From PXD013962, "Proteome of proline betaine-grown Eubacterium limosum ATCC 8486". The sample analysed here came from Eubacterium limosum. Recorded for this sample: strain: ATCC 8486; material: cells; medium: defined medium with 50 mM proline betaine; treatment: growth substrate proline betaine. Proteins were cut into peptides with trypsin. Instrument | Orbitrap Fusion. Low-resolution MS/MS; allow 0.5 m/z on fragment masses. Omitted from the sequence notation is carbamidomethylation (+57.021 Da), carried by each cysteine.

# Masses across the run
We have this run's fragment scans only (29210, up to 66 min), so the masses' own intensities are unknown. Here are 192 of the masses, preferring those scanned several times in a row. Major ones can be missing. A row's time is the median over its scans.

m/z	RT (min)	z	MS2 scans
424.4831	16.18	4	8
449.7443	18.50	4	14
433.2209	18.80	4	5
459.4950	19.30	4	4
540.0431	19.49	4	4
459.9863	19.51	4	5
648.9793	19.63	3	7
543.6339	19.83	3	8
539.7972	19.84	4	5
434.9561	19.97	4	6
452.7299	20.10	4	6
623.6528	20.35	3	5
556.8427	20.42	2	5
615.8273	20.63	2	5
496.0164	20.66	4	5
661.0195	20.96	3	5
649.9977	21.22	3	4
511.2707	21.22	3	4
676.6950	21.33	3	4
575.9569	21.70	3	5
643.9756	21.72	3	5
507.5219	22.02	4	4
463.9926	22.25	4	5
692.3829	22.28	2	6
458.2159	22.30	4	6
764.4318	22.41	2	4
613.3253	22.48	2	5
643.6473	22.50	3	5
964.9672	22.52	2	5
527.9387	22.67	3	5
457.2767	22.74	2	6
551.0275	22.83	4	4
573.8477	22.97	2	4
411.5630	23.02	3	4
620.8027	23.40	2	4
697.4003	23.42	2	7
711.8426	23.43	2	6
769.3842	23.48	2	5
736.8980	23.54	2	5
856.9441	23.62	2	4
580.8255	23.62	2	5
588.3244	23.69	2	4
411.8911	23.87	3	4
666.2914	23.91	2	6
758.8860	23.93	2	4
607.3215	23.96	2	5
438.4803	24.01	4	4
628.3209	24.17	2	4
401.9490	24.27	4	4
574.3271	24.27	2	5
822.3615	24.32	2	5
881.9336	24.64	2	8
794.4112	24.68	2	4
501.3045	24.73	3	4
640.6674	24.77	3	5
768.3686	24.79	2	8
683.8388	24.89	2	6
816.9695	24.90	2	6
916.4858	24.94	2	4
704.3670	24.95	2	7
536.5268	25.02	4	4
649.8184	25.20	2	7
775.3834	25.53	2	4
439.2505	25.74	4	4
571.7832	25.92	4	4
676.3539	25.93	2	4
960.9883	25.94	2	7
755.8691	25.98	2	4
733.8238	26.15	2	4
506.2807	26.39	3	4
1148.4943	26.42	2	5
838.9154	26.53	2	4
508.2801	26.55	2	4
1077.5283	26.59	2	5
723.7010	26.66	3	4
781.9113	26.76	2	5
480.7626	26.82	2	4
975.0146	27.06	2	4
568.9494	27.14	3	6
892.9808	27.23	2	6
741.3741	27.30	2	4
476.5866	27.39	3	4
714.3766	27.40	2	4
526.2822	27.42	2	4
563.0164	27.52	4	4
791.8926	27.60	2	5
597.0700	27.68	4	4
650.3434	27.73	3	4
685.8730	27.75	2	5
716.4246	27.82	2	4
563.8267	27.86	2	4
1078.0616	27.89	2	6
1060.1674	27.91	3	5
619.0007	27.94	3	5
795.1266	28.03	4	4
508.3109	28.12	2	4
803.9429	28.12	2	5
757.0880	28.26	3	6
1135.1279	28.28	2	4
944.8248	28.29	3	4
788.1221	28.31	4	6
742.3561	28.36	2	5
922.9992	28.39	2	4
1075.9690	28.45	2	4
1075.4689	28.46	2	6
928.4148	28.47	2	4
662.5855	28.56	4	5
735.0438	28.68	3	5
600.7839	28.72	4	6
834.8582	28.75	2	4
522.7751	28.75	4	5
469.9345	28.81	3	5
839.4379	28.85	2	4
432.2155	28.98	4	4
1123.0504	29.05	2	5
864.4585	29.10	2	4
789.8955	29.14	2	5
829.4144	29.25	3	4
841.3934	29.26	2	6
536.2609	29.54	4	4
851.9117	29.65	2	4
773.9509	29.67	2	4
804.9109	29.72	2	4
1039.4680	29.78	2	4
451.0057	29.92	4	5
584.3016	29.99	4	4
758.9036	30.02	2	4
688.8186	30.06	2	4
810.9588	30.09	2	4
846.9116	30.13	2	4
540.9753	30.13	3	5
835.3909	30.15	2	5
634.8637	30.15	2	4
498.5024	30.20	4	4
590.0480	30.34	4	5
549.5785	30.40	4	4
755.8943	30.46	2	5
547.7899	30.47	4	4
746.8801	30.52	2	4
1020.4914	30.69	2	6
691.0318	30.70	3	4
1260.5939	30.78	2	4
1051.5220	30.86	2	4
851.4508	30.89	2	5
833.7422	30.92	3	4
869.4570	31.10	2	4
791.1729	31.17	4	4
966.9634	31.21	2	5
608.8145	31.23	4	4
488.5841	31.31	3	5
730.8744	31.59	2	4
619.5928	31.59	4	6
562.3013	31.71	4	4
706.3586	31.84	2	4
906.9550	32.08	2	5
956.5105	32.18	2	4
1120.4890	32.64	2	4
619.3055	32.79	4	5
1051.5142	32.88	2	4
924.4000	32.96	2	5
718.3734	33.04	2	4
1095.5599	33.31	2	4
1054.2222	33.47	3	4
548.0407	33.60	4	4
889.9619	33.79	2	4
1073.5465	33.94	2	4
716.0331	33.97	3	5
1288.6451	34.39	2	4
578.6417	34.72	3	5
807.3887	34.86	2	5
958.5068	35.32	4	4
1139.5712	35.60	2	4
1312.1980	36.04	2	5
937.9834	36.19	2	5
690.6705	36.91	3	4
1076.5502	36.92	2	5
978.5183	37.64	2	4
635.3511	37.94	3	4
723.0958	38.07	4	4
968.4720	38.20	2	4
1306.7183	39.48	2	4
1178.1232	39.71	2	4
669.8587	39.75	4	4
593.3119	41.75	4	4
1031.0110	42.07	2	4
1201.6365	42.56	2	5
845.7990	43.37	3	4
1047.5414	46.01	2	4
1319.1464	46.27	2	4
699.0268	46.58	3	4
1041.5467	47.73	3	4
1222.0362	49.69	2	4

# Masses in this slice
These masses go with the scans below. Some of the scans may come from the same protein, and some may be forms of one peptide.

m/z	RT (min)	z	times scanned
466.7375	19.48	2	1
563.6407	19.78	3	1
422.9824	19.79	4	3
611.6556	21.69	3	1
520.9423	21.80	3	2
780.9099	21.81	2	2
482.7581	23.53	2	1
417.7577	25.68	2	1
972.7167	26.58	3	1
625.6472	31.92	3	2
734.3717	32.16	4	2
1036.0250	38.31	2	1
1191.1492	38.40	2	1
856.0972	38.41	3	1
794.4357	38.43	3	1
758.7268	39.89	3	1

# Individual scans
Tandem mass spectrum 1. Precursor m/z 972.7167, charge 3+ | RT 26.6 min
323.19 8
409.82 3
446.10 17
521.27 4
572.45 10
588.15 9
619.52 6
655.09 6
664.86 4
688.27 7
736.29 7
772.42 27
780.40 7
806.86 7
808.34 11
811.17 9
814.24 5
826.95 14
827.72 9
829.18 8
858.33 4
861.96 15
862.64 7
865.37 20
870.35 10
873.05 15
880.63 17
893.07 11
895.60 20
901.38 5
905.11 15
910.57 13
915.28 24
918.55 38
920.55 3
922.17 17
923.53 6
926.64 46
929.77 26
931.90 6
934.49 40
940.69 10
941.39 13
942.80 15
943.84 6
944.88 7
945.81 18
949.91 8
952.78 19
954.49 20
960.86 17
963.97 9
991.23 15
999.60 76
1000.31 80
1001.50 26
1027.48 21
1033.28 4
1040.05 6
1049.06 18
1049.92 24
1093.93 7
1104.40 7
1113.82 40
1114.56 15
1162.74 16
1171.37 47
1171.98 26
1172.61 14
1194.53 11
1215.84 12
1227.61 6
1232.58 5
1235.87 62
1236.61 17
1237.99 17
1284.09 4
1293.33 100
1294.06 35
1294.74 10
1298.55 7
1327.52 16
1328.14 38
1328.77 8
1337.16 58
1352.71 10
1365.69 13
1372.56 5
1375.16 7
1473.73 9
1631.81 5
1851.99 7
Candidate: unknown

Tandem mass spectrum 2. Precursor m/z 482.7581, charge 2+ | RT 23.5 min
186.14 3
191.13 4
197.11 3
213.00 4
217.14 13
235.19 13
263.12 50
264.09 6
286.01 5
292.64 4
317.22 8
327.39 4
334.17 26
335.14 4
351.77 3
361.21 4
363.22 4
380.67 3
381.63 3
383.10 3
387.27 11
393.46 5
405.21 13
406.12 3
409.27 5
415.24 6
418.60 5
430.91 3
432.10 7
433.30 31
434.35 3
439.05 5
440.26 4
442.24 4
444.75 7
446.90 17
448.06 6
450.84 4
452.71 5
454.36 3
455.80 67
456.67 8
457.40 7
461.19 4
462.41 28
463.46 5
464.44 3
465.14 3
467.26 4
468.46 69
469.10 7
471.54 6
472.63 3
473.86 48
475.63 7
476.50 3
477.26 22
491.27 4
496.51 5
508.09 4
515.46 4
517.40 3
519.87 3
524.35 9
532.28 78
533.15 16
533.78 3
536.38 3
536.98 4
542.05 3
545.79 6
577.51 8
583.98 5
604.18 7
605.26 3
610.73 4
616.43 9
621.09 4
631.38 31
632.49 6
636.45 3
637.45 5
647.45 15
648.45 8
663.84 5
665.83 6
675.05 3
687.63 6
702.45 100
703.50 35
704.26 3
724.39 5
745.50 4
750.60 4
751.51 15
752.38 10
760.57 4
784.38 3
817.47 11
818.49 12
Candidate: FDAVSNALK
Reliability: very strong
Protein: 2-isopropylmalate synthase (leuA, A0AAC9QT71)
Peak labels: 532.28 y5 | 631.38 y6 | 702.45 y7 | 817.47 y8 | 263.12 b2 | 334.17 b3 | 433.30 b4 | 818.49 b8 | 415.24 b4-H2O | 235.19 a2 | 405.21 a4 | 473.86 prec-H2O++ | 434.35 b4 isotope | 533.15 y5 isotope | 632.49 y6 isotope | 703.50 y7 isotope

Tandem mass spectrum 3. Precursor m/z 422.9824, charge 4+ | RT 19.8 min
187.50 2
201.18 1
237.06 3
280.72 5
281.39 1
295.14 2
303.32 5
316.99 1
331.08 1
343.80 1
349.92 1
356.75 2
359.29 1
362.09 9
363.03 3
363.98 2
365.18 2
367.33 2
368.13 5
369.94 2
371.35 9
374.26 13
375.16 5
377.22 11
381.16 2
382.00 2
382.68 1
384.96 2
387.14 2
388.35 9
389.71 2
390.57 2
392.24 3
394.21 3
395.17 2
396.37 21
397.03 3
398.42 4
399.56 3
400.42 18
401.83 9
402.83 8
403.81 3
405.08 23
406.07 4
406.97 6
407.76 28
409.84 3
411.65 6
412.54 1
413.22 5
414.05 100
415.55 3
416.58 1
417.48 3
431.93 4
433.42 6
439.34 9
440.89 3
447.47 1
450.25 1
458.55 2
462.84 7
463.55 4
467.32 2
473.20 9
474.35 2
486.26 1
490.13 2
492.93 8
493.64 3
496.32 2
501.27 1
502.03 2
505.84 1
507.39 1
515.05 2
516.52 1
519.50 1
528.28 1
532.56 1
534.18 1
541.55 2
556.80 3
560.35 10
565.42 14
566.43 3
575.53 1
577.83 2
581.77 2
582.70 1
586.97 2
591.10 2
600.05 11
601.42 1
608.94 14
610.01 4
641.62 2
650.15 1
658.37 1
Candidate: KSVVHLYNSTSVAQR
Reliability: very strong
Protein: 2-isopropylmalate synthase (leuA, A0AAC9QT71)
Peak labels: 374.26 y3 | 473.20 y4 | 560.35 y5 | 565.42 b10++ | 608.94 b11++ | 439.34 b12+++ | 396.37 b4-H2O | 600.05 b11-H2O++ | 414.05 b4 or b7++ | 375.16 y3 isotope | 474.35 y4 isotope

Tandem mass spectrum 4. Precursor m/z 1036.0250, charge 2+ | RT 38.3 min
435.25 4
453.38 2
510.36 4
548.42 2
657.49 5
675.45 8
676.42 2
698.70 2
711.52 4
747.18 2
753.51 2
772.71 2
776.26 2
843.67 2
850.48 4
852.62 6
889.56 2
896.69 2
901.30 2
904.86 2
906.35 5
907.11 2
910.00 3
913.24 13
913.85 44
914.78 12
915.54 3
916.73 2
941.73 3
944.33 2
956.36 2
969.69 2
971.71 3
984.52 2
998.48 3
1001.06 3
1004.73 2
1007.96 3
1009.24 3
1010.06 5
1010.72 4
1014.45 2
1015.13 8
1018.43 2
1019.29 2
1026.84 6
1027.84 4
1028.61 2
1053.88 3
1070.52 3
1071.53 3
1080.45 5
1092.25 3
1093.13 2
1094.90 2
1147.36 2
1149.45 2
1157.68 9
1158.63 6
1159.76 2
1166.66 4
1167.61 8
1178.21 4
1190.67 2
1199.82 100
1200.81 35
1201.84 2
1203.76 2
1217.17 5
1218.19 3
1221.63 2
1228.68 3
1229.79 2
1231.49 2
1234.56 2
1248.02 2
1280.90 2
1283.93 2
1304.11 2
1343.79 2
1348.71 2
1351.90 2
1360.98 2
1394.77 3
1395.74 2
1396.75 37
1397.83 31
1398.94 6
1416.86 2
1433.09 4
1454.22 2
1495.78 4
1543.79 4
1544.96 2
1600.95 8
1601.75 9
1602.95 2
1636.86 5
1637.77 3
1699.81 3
Candidate: EIEVGFPAASETEYIFLR
Reliability: very strong
Protein: 2-isopropylmalate synthase (leuA, A0AAC9QT71)
Peak labels: 435.25 y3 | 548.42 y4 | 711.52 y5 | 941.73 y7 | 1070.52 y8 | 1157.68 y9 | 1228.68 y10 | 1396.75 y12 | 1543.79 y13 | 1600.95 y14 | 850.48 y15++ | 971.71 y17++ | 675.45 b6 | 1636.86 b15 | 510.36 b5-H2O | 657.49 b6-H2O | 1495.78 a14 | 676.42 b6 isotope | 1158.63 y9 isotope | 1229.79 y10 isotope | 1397.83 y12 isotope | 1544.96 y13 isotope | 1637.77 b15 isotope

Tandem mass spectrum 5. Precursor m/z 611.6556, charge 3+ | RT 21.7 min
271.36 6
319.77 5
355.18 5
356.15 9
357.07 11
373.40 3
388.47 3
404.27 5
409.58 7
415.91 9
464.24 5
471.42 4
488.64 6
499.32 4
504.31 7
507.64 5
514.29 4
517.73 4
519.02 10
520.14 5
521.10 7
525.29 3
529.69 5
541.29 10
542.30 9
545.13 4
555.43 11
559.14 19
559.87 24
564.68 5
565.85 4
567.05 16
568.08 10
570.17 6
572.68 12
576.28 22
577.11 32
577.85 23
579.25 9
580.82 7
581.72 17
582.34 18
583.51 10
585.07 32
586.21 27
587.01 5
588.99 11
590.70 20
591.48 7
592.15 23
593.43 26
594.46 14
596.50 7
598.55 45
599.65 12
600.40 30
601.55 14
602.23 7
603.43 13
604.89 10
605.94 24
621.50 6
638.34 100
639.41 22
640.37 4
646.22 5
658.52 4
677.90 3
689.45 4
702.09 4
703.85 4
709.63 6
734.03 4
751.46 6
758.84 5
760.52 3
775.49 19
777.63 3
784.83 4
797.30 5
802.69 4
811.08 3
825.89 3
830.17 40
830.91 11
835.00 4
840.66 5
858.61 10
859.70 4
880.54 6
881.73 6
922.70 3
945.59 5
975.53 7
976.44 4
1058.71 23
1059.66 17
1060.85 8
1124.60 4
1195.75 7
Candidate: FRENVIVSLHPHNDR
Reliability: very strong
Protein: 2-isopropylmalate synthase (leuA, A0AAC9QT71)
Peak labels: 404.27 y3 | 541.29 y4 | 638.34 y5 | 775.49 y6 | 975.53 y8 | 858.61 b7 | 945.59 b8 | 1058.71 b9 | 1195.75 b10 | 598.55 b10++ | 830.17 b14++ | 605.94 prec-H2O+++ | 639.41 y5 isotope | 859.70 b7 isotope | 976.44 y8 isotope | 1059.66 b9 isotope

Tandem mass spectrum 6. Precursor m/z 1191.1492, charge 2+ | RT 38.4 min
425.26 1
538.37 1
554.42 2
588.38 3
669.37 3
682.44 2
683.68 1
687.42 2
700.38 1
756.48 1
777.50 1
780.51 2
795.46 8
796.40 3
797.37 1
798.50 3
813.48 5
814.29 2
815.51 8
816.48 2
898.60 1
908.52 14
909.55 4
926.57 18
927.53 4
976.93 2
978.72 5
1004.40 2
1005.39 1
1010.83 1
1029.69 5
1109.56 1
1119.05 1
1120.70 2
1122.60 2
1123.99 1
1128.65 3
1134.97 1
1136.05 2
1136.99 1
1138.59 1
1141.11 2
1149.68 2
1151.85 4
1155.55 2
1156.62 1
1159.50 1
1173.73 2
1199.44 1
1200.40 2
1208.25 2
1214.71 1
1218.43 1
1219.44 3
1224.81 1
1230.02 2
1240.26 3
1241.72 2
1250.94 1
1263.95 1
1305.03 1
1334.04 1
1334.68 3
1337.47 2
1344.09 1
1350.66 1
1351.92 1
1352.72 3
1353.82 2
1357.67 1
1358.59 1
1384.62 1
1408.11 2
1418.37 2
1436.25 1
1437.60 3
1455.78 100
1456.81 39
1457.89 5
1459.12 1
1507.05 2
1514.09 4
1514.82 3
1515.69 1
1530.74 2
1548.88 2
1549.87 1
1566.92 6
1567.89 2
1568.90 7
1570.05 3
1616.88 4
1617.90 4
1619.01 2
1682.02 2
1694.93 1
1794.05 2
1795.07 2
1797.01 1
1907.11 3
Candidate: TLIEQDLIPDDVTIQVLTQAR
Reliability: very strong
Protein: 2-isopropylmalate synthase (leuA, A0AAC9QT71)
Peak labels: 588.38 y5 | 687.42 y6 | 815.51 y7 | 1029.69 y9 | 1128.65 y10 | 1455.78 y13 | 1568.90 y14 | 813.48 b7 | 926.57 b8 | 1352.72 b12 | 1566.92 b14 | 1907.11 b17 | 669.37 y6-H2O | 798.50 y7-NH3 | 795.46 b7-H2O | 908.52 b8-H2O | 1334.68 b12-H2O | 814.29 b7 isotope | 816.48 y7 isotope | 927.53 b8 isotope | 1353.82 b12 isotope | 1456.81 y13 isotope | 1567.89 b14 isotope | 1570.05 y14 isotope

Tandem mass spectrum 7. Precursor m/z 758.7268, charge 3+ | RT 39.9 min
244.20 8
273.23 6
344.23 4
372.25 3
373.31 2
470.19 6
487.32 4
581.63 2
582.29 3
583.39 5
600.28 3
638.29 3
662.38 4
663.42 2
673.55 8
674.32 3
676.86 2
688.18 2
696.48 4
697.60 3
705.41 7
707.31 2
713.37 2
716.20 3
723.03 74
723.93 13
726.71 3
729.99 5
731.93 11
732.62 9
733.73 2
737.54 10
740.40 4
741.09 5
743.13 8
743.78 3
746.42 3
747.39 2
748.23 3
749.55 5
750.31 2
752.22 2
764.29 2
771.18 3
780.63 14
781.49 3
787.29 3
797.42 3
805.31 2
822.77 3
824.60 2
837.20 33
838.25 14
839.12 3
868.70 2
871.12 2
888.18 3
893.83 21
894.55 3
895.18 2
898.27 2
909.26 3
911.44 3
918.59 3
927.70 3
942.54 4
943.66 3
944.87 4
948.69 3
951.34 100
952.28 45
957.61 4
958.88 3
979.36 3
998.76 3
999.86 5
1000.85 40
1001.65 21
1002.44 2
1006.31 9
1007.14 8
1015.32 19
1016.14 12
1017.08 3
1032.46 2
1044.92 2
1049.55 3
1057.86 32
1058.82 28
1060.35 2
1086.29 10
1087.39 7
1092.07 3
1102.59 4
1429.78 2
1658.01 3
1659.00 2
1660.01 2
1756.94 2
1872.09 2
Candidate: TGNVDIITLALNMYTHGVDPK isolated at M+2
Reliability: strong
Not ruled out: TGNVDIITLALN[+0.9840]MYTHGVDPK isolated at M+1 - very weak
Protein: 2-isopropylmalate synthase (leuA, A0AAC9QT71)
Peak labels for the first candidate: 244.20 y2 | 673.55 y12++ | 729.99 y13++ | 780.63 y14++ | 837.20 y15++ | 893.83 y16++ | 951.34 y17++ | 1000.85 y18++ | 1057.86 y19++ | 1086.29 y20++ | 273.23 b3 | 372.25 b4 | 487.32 b5 | 600.28 b6 | 713.37 b7 | 927.70 b9 | 957.61 b18++ | 1015.32 b19++ | 470.19 b5-NH3 | 582.29 b6-H2O | 797.42 b8-NH3 | 1006.31 b19-H2O++

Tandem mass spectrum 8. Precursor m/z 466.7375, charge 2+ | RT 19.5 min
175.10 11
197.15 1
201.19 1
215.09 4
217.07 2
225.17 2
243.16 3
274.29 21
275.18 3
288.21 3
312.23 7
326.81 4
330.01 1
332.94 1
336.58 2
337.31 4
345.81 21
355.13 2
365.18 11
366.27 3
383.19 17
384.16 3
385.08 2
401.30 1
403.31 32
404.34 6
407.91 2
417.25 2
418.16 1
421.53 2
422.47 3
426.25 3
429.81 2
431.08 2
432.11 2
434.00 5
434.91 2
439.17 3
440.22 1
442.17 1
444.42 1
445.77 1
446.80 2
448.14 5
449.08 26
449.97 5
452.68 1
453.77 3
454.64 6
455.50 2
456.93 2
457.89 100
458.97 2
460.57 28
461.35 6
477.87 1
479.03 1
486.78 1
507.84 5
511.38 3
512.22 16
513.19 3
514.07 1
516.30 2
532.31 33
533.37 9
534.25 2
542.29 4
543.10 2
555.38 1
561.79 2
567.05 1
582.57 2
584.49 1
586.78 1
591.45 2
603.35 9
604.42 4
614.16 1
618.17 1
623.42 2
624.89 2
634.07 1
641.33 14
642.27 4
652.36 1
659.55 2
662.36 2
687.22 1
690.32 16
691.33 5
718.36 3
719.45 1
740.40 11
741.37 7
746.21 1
Candidate: ELSAEEVR
Reliability: very strong
Protein: 2-isopropylmalate synthase (leuA, A0AAC9QT71)
Peak labels: 175.10 y1 | 274.29 y2 | 403.31 y3 | 532.31 y4 | 603.35 y5 | 690.32 y6 | 345.81 y6++ | 243.16 b2 | 225.17 b2-H2O | 312.23 b3-H2O | 383.19 b4-H2O | 512.22 b5-H2O | 641.33 b6-H2O | 740.40 b7-H2O | 215.09 a2 | 457.89 prec-H2O++ | 384.16 b4-H2O isotope | 404.34 y3 isotope | 513.19 b5-H2O isotope | 533.37 y4 isotope | 604.42 y5 isotope | 642.27 b6-H2O isotope | 691.33 y6 isotope | 741.37 b7-H2O isotope

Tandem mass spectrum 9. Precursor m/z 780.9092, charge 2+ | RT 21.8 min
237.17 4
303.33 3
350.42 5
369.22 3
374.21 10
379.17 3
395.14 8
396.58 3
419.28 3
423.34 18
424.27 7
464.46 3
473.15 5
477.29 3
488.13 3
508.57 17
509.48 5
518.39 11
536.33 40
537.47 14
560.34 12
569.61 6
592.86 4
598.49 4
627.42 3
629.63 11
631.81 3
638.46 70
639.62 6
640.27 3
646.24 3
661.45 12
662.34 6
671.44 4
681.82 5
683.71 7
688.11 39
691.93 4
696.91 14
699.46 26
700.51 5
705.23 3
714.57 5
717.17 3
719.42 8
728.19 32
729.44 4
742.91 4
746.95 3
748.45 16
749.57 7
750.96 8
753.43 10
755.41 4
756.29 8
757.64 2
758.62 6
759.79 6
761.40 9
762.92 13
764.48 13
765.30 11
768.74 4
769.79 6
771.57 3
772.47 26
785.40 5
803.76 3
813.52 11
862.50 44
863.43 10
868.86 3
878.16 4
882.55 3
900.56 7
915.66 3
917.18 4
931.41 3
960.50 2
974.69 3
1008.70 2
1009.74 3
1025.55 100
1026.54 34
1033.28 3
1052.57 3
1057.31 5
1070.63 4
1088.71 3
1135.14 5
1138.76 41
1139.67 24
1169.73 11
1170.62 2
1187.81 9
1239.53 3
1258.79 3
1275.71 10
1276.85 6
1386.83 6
Candidate: SVVHLYNSTSVAQR
Reliability: very strong
Protein: 2-isopropylmalate synthase (leuA, A0AAC9QT71)
Peak labels: 303.33 y2 | 374.21 y3 | 560.34 y5 | 661.45 y6 | 748.45 y7 | 862.50 y8 | 1025.55 y9 | 1138.76 y10 | 1275.71 y11 | 638.46 y11++ | 688.11 y12++ | 423.34 b4 | 536.33 b5 | 699.46 b6 | 813.52 b7 | 900.56 b8 | 1088.71 b10 | 1187.81 b11 | 1258.79 b12 | 1386.83 b13 | 518.39 b5-H2O | 882.55 b8-H2O | 1070.63 b10-H2O | 1169.73 b11-H2O | 671.44 a6 | 424.27 b4 isotope | 537.47 b5 isotope | 662.34 y6 isotope | 700.51 b6 isotope | 749.57 y7 isotope | 863.43 y8 isotope | 1026.54 y9 isotope | 1139.67 y10 isotope | 1276.85 y11 isotope

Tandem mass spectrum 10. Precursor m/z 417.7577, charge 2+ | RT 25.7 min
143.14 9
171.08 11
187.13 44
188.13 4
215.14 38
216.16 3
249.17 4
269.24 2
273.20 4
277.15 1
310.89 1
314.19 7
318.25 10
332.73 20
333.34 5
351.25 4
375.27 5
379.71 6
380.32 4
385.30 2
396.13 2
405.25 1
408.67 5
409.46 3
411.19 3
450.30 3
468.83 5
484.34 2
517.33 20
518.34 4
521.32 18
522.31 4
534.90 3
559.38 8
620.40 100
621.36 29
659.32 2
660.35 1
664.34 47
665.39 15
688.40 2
Candidate: TLVAVGFK
Reliability: very strong
Protein: 2-isopropylmalate synthase (leuA, A0AAC9QT71)
Peak labels: 351.25 y3 | 450.30 y4 | 521.32 y5 | 620.40 y6 | 215.14 b2 | 314.19 b3 | 385.30 b4 | 484.34 b5 | 688.40 b7 | 187.13 a2 | 522.31 y5 isotope | 621.36 y6 isotope

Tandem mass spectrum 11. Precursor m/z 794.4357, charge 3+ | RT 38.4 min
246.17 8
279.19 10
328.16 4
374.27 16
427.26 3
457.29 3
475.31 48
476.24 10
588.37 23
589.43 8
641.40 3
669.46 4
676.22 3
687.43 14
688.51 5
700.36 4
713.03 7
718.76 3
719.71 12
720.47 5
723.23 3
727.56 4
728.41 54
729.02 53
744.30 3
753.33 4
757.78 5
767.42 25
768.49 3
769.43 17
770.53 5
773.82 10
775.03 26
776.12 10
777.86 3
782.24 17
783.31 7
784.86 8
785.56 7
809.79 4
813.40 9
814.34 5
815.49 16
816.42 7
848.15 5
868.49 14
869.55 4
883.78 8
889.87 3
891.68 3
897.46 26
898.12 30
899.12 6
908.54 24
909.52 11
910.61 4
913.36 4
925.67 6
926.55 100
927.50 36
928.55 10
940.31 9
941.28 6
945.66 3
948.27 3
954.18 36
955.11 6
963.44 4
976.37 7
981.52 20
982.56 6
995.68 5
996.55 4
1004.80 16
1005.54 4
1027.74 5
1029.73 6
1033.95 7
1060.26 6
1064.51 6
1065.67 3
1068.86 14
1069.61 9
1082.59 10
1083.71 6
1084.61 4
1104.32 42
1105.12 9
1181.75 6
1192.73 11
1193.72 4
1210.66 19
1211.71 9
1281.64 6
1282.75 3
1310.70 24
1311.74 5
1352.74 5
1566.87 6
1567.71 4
The same neutral mass as scan 6, in a different charge state and at about the same time. The peaks in common include scan 6's b7, b8, b12, b14, y5, y6, y7 and y9.
Candidate: TLIEQDLIPDDVTIQVLTQAR
Reliability: very strong
Protein: 2-isopropylmalate synthase (leuA, A0AAC9QT71)
Peak labels: 246.17 y2 | 374.27 y3 | 475.31 y4 | 588.37 y5 | 687.43 y6 | 815.49 y7 | 928.55 y8 | 1029.73 y9 | 728.41 y13++ | 784.86 y14++ | 1027.74 y18++ | 328.16 b3 | 700.36 b6 | 813.40 b7 | 926.55 b8 | 1352.74 b12 | 727.56 b13++ | 1566.87 b14 | 848.15 b15++ | 897.46 b16++ | 954.18 b17++ | 1004.80 b18++ | 1068.86 b19++ | 1104.32 b20++ | 669.46 y6-H2O | 908.54 b8-H2O | 1005.54 b9-H2O | 775.03 b14-H2O++ | 476.24 y4 isotope | 589.43 y5 isotope | 688.51 y6 isotope | 814.34 b7 isotope | 816.42 y7 isotope | 927.50 b8 isotope | 1567.71 b14 isotope

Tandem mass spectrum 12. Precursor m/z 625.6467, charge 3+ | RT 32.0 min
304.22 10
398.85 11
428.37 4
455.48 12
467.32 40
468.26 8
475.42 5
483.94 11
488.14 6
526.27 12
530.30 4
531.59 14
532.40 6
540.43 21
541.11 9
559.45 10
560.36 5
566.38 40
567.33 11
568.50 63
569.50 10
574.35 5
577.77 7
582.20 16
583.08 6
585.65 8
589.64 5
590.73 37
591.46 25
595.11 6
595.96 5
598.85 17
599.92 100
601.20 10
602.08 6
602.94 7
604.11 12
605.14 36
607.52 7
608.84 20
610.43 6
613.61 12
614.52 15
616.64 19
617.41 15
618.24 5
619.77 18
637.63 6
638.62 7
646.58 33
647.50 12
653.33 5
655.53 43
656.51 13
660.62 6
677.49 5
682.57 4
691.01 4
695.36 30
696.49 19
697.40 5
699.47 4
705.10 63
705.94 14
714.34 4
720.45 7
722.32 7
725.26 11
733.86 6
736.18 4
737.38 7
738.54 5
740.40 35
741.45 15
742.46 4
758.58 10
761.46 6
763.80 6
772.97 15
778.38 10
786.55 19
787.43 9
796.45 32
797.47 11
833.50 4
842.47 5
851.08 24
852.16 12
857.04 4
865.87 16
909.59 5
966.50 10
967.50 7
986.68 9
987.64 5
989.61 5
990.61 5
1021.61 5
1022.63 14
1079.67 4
Candidate: LHFDNLPEITEVYER
Reliability: very strong
Protein: 2-isopropylmalate synthase (leuA, A0AAC9QT71)
Peak labels: 304.22 y2 | 467.32 y3 | 566.38 y4 | 695.36 y5 | 796.45 y6 | 398.85 y6++ | 909.59 y7 | 455.48 y7++ | 568.50 y9++ | 740.40 b6 | 966.50 b8 | 483.94 b8++ | 1079.67 b9 | 540.43 b9++ | 590.73 b10++ | 655.53 b11++ | 705.10 b12++ | 786.55 b13++ | 851.08 b14++ | 778.38 y6-H2O | 559.45 y9-H2O++ | 646.58 b11-H2O++ | 619.77 prec-H2O+++ | 468.26 y3 isotope | 567.33 y4 isotope | 741.45 b6 isotope | 797.47 y6 isotope | 967.50 b8 isotope

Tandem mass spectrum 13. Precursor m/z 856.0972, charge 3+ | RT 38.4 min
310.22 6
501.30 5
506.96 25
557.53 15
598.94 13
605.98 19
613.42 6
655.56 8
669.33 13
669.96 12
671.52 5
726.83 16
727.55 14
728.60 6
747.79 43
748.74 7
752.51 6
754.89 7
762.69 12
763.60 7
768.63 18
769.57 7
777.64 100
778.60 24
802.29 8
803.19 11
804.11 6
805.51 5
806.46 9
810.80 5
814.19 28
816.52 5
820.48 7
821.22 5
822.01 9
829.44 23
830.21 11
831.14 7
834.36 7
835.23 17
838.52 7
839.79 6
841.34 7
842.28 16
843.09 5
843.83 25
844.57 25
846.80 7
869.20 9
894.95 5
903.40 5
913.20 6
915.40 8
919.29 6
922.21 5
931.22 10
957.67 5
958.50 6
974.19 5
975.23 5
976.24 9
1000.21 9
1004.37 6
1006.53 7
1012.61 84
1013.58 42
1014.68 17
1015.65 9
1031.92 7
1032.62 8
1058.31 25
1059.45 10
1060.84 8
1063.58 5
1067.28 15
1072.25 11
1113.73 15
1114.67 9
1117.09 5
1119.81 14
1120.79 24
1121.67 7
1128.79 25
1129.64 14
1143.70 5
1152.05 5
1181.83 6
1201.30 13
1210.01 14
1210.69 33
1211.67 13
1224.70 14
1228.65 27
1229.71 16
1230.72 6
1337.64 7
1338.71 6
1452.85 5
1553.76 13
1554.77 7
Candidate: FDAVSNALKDYLDTPYTDLIYK isolated at M+1
Reliability: very strong
Protein: 2-isopropylmalate synthase (leuA, A0AAC9QT71)
Peak labels: 310.22 y2 | 752.51 y6 | 915.40 y7 | 1012.61 y8 | 506.96 y8++ | 1113.73 y9 | 557.53 y9++ | 1228.65 y10 | 671.52 y11++ | 931.22 y15++ | 1067.28 y18++ | 1152.05 y20++ | 1224.70 b11 | 1337.64 b12 | 669.33 b12++ | 1452.85 b13 | 726.83 b13++ | 1553.76 b14 | 777.64 b14++ | 1072.25 b19++ | 1128.79 b20++ | 1058.31 y18-H2O++ | 1119.81 b20-H2O++ | 768.63 b14-H2O++ or y20+++ | 1210.01 y21++ or b21++ | 1013.58 y8 isotope | 1114.67 y9 isotope | 1229.71 y10 isotope | 1338.71 b12 isotope | 1554.77 b14 isotope

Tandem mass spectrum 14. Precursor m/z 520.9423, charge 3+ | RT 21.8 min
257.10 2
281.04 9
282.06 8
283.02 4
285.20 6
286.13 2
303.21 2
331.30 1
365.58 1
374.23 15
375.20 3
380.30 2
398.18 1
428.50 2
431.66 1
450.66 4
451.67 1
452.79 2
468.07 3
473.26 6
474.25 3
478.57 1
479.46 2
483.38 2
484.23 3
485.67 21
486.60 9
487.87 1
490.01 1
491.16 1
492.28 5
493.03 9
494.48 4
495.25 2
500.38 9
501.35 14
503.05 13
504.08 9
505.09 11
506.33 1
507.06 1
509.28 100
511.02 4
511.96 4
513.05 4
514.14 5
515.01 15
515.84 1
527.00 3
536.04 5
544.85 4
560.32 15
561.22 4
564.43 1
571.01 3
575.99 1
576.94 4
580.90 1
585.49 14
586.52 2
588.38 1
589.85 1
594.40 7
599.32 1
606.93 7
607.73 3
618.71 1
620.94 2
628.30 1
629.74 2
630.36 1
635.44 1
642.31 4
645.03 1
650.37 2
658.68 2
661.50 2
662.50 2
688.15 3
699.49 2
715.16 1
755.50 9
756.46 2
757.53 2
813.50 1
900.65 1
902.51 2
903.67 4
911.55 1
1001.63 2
Same neutral mass as scan 9, at another charge and at about the same time. Shared peaks include that scan's y2, y3, y5 and y6.
Candidate: SVVHLYNSTSVAQR
Reliability: very strong
Protein: 2-isopropylmalate synthase (leuA, A0AAC9QT71)
Peak labels: 303.21 y2 | 374.23 y3 | 473.26 y4 | 560.32 y5 | 281.04 y5++ | 661.50 y6 | 501.35 b9++ | 544.85 b10++ | 594.40 b11++ | 285.20 y2-H2O | 585.49 b11-H2O++ | 515.01 prec-H2O+++ | 375.20 y3 isotope | 474.25 y4 isotope | 561.22 y5 isotope

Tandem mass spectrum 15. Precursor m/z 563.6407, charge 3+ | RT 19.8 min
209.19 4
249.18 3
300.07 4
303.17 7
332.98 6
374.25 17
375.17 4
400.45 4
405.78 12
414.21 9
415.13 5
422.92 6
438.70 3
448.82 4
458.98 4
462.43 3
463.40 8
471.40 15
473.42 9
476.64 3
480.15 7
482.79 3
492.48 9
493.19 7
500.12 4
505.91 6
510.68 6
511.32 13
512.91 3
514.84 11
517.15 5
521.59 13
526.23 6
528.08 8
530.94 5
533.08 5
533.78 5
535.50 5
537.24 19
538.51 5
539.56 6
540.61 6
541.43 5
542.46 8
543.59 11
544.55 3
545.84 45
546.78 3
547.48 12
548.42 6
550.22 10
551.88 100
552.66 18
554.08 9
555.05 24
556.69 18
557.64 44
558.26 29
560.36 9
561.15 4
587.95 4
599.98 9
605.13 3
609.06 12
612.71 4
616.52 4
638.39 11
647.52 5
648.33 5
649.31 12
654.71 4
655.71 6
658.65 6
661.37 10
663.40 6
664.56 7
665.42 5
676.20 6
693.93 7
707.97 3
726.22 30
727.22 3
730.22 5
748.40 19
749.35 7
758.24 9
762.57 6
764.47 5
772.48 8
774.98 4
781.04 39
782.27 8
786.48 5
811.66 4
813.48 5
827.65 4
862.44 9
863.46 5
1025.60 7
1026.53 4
Same neutral mass as scan 3, at another charge and at about the same time. Recurring here: scan 3's b11++, y3, y4 and y5.
Candidate: KSVVHLYNSTSVAQR
Reliability: very strong
Protein: 2-isopropylmalate synthase (leuA, A0AAC9QT71)
Peak labels: 303.17 y2 | 374.25 y3 | 473.42 y4 | 560.36 y5 | 661.37 y6 | 748.40 y7 | 862.44 y8 | 1025.60 y9 | 638.39 y11++ | 781.04 y14++ | 664.56 b6 | 827.65 b7 | 471.40 b8++ | 514.84 b9++ | 609.06 b11++ | 758.24 b14++ | 599.98 b11-H2O++ | 414.21 b4 or b7++ | 557.64 prec-H2O+++ | 375.17 y3 isotope | 749.35 y7 isotope | 863.46 y8 isotope | 1026.53 y9 isotope

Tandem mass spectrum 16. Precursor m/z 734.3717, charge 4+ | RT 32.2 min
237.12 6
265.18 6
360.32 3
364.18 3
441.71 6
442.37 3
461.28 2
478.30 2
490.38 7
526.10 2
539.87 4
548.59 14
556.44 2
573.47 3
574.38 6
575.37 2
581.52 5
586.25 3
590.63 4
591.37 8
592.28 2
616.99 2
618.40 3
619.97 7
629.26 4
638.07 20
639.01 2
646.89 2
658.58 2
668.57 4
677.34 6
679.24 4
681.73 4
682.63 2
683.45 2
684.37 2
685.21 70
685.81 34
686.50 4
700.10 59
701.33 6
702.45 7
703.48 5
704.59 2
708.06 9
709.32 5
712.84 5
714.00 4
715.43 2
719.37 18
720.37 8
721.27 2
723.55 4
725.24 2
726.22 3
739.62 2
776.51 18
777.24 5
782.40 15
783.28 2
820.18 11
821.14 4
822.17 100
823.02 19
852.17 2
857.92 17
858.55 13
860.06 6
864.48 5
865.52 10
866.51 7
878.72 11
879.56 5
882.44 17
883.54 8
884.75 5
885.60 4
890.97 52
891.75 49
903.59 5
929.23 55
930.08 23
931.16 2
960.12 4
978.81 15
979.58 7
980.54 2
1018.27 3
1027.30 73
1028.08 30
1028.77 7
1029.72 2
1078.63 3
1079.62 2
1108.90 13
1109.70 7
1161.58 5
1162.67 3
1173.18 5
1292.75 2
Candidate: TYVNIQYPVTLPEYHFEQVSEHIK
Reliability: very strong
Protein: 2-isopropylmalate synthase (leuA, A0AAC9QT71)
Peak labels: 822.17 y13++ | 548.59 y13+++ | 878.72 y14++ | 929.23 y15++ | 978.81 y16++ | 1027.30 y17++ | 685.21 y17+++ | 1108.90 y18++ | 782.40 y19+++ | 820.18 y20+++ | 857.92 y21+++ | 890.97 y22+++ | 265.18 b2 | 364.18 b3 | 478.30 b4 | 591.37 b5 | 719.37 b6 | 882.44 b7 | 1078.63 b9 | 1292.75 b11 | 864.48 b7-H2O | 865.52 b7-NH3 | 237.12 a2 | 592.28 b5 isotope | 720.37 b6 isotope | 866.51 b7-NH3 isotope | 883.54 b7 isotope | 1079.62 b9 isotope

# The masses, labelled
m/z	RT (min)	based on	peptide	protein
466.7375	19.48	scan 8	ELSAEEVR	leuA
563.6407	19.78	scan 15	KSVVHLYNSTSVAQR	leuA
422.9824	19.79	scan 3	KSVVHLYNSTSVAQR	leuA
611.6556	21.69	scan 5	FRENVIVSLHPHNDR	leuA
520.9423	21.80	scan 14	SVVHLYNSTSVAQR	leuA
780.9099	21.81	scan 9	SVVHLYNSTSVAQR	leuA
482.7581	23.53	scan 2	FDAVSNALK	leuA
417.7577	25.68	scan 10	TLVAVGFK	leuA
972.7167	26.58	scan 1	not assigned	-
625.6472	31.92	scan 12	LHFDNLPEITEVYER	leuA
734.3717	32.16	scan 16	TYVNIQYPVTLPEYHFEQVSEHIK	leuA
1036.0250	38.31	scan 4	EIEVGFPAASETEYIFLR	leuA
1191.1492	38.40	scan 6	TLIEQDLIPDDVTIQVLTQAR	leuA
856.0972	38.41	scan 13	FDAVSNALKDYLDTPYTDLIYK isolated at M+1	leuA
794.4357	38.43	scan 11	TLIEQDLIPDDVTIQVLTQAR	leuA
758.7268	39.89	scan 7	TGNVDIITLALNMYTHGVDPK isolated at M+2	leuA

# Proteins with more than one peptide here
- Scans 2, 3, 4, 5, 6, 7, 8, 9, 10, 11, 12, 13, 14, 15 and 16: 12 peptides of 2-isopropylmalate synthase (leuA, A0AAC9QT71). These scans cover residues 60-106, 122-136, 234-248, 277-312, 422-429, 435-458 and 480-501 of its 552 residues.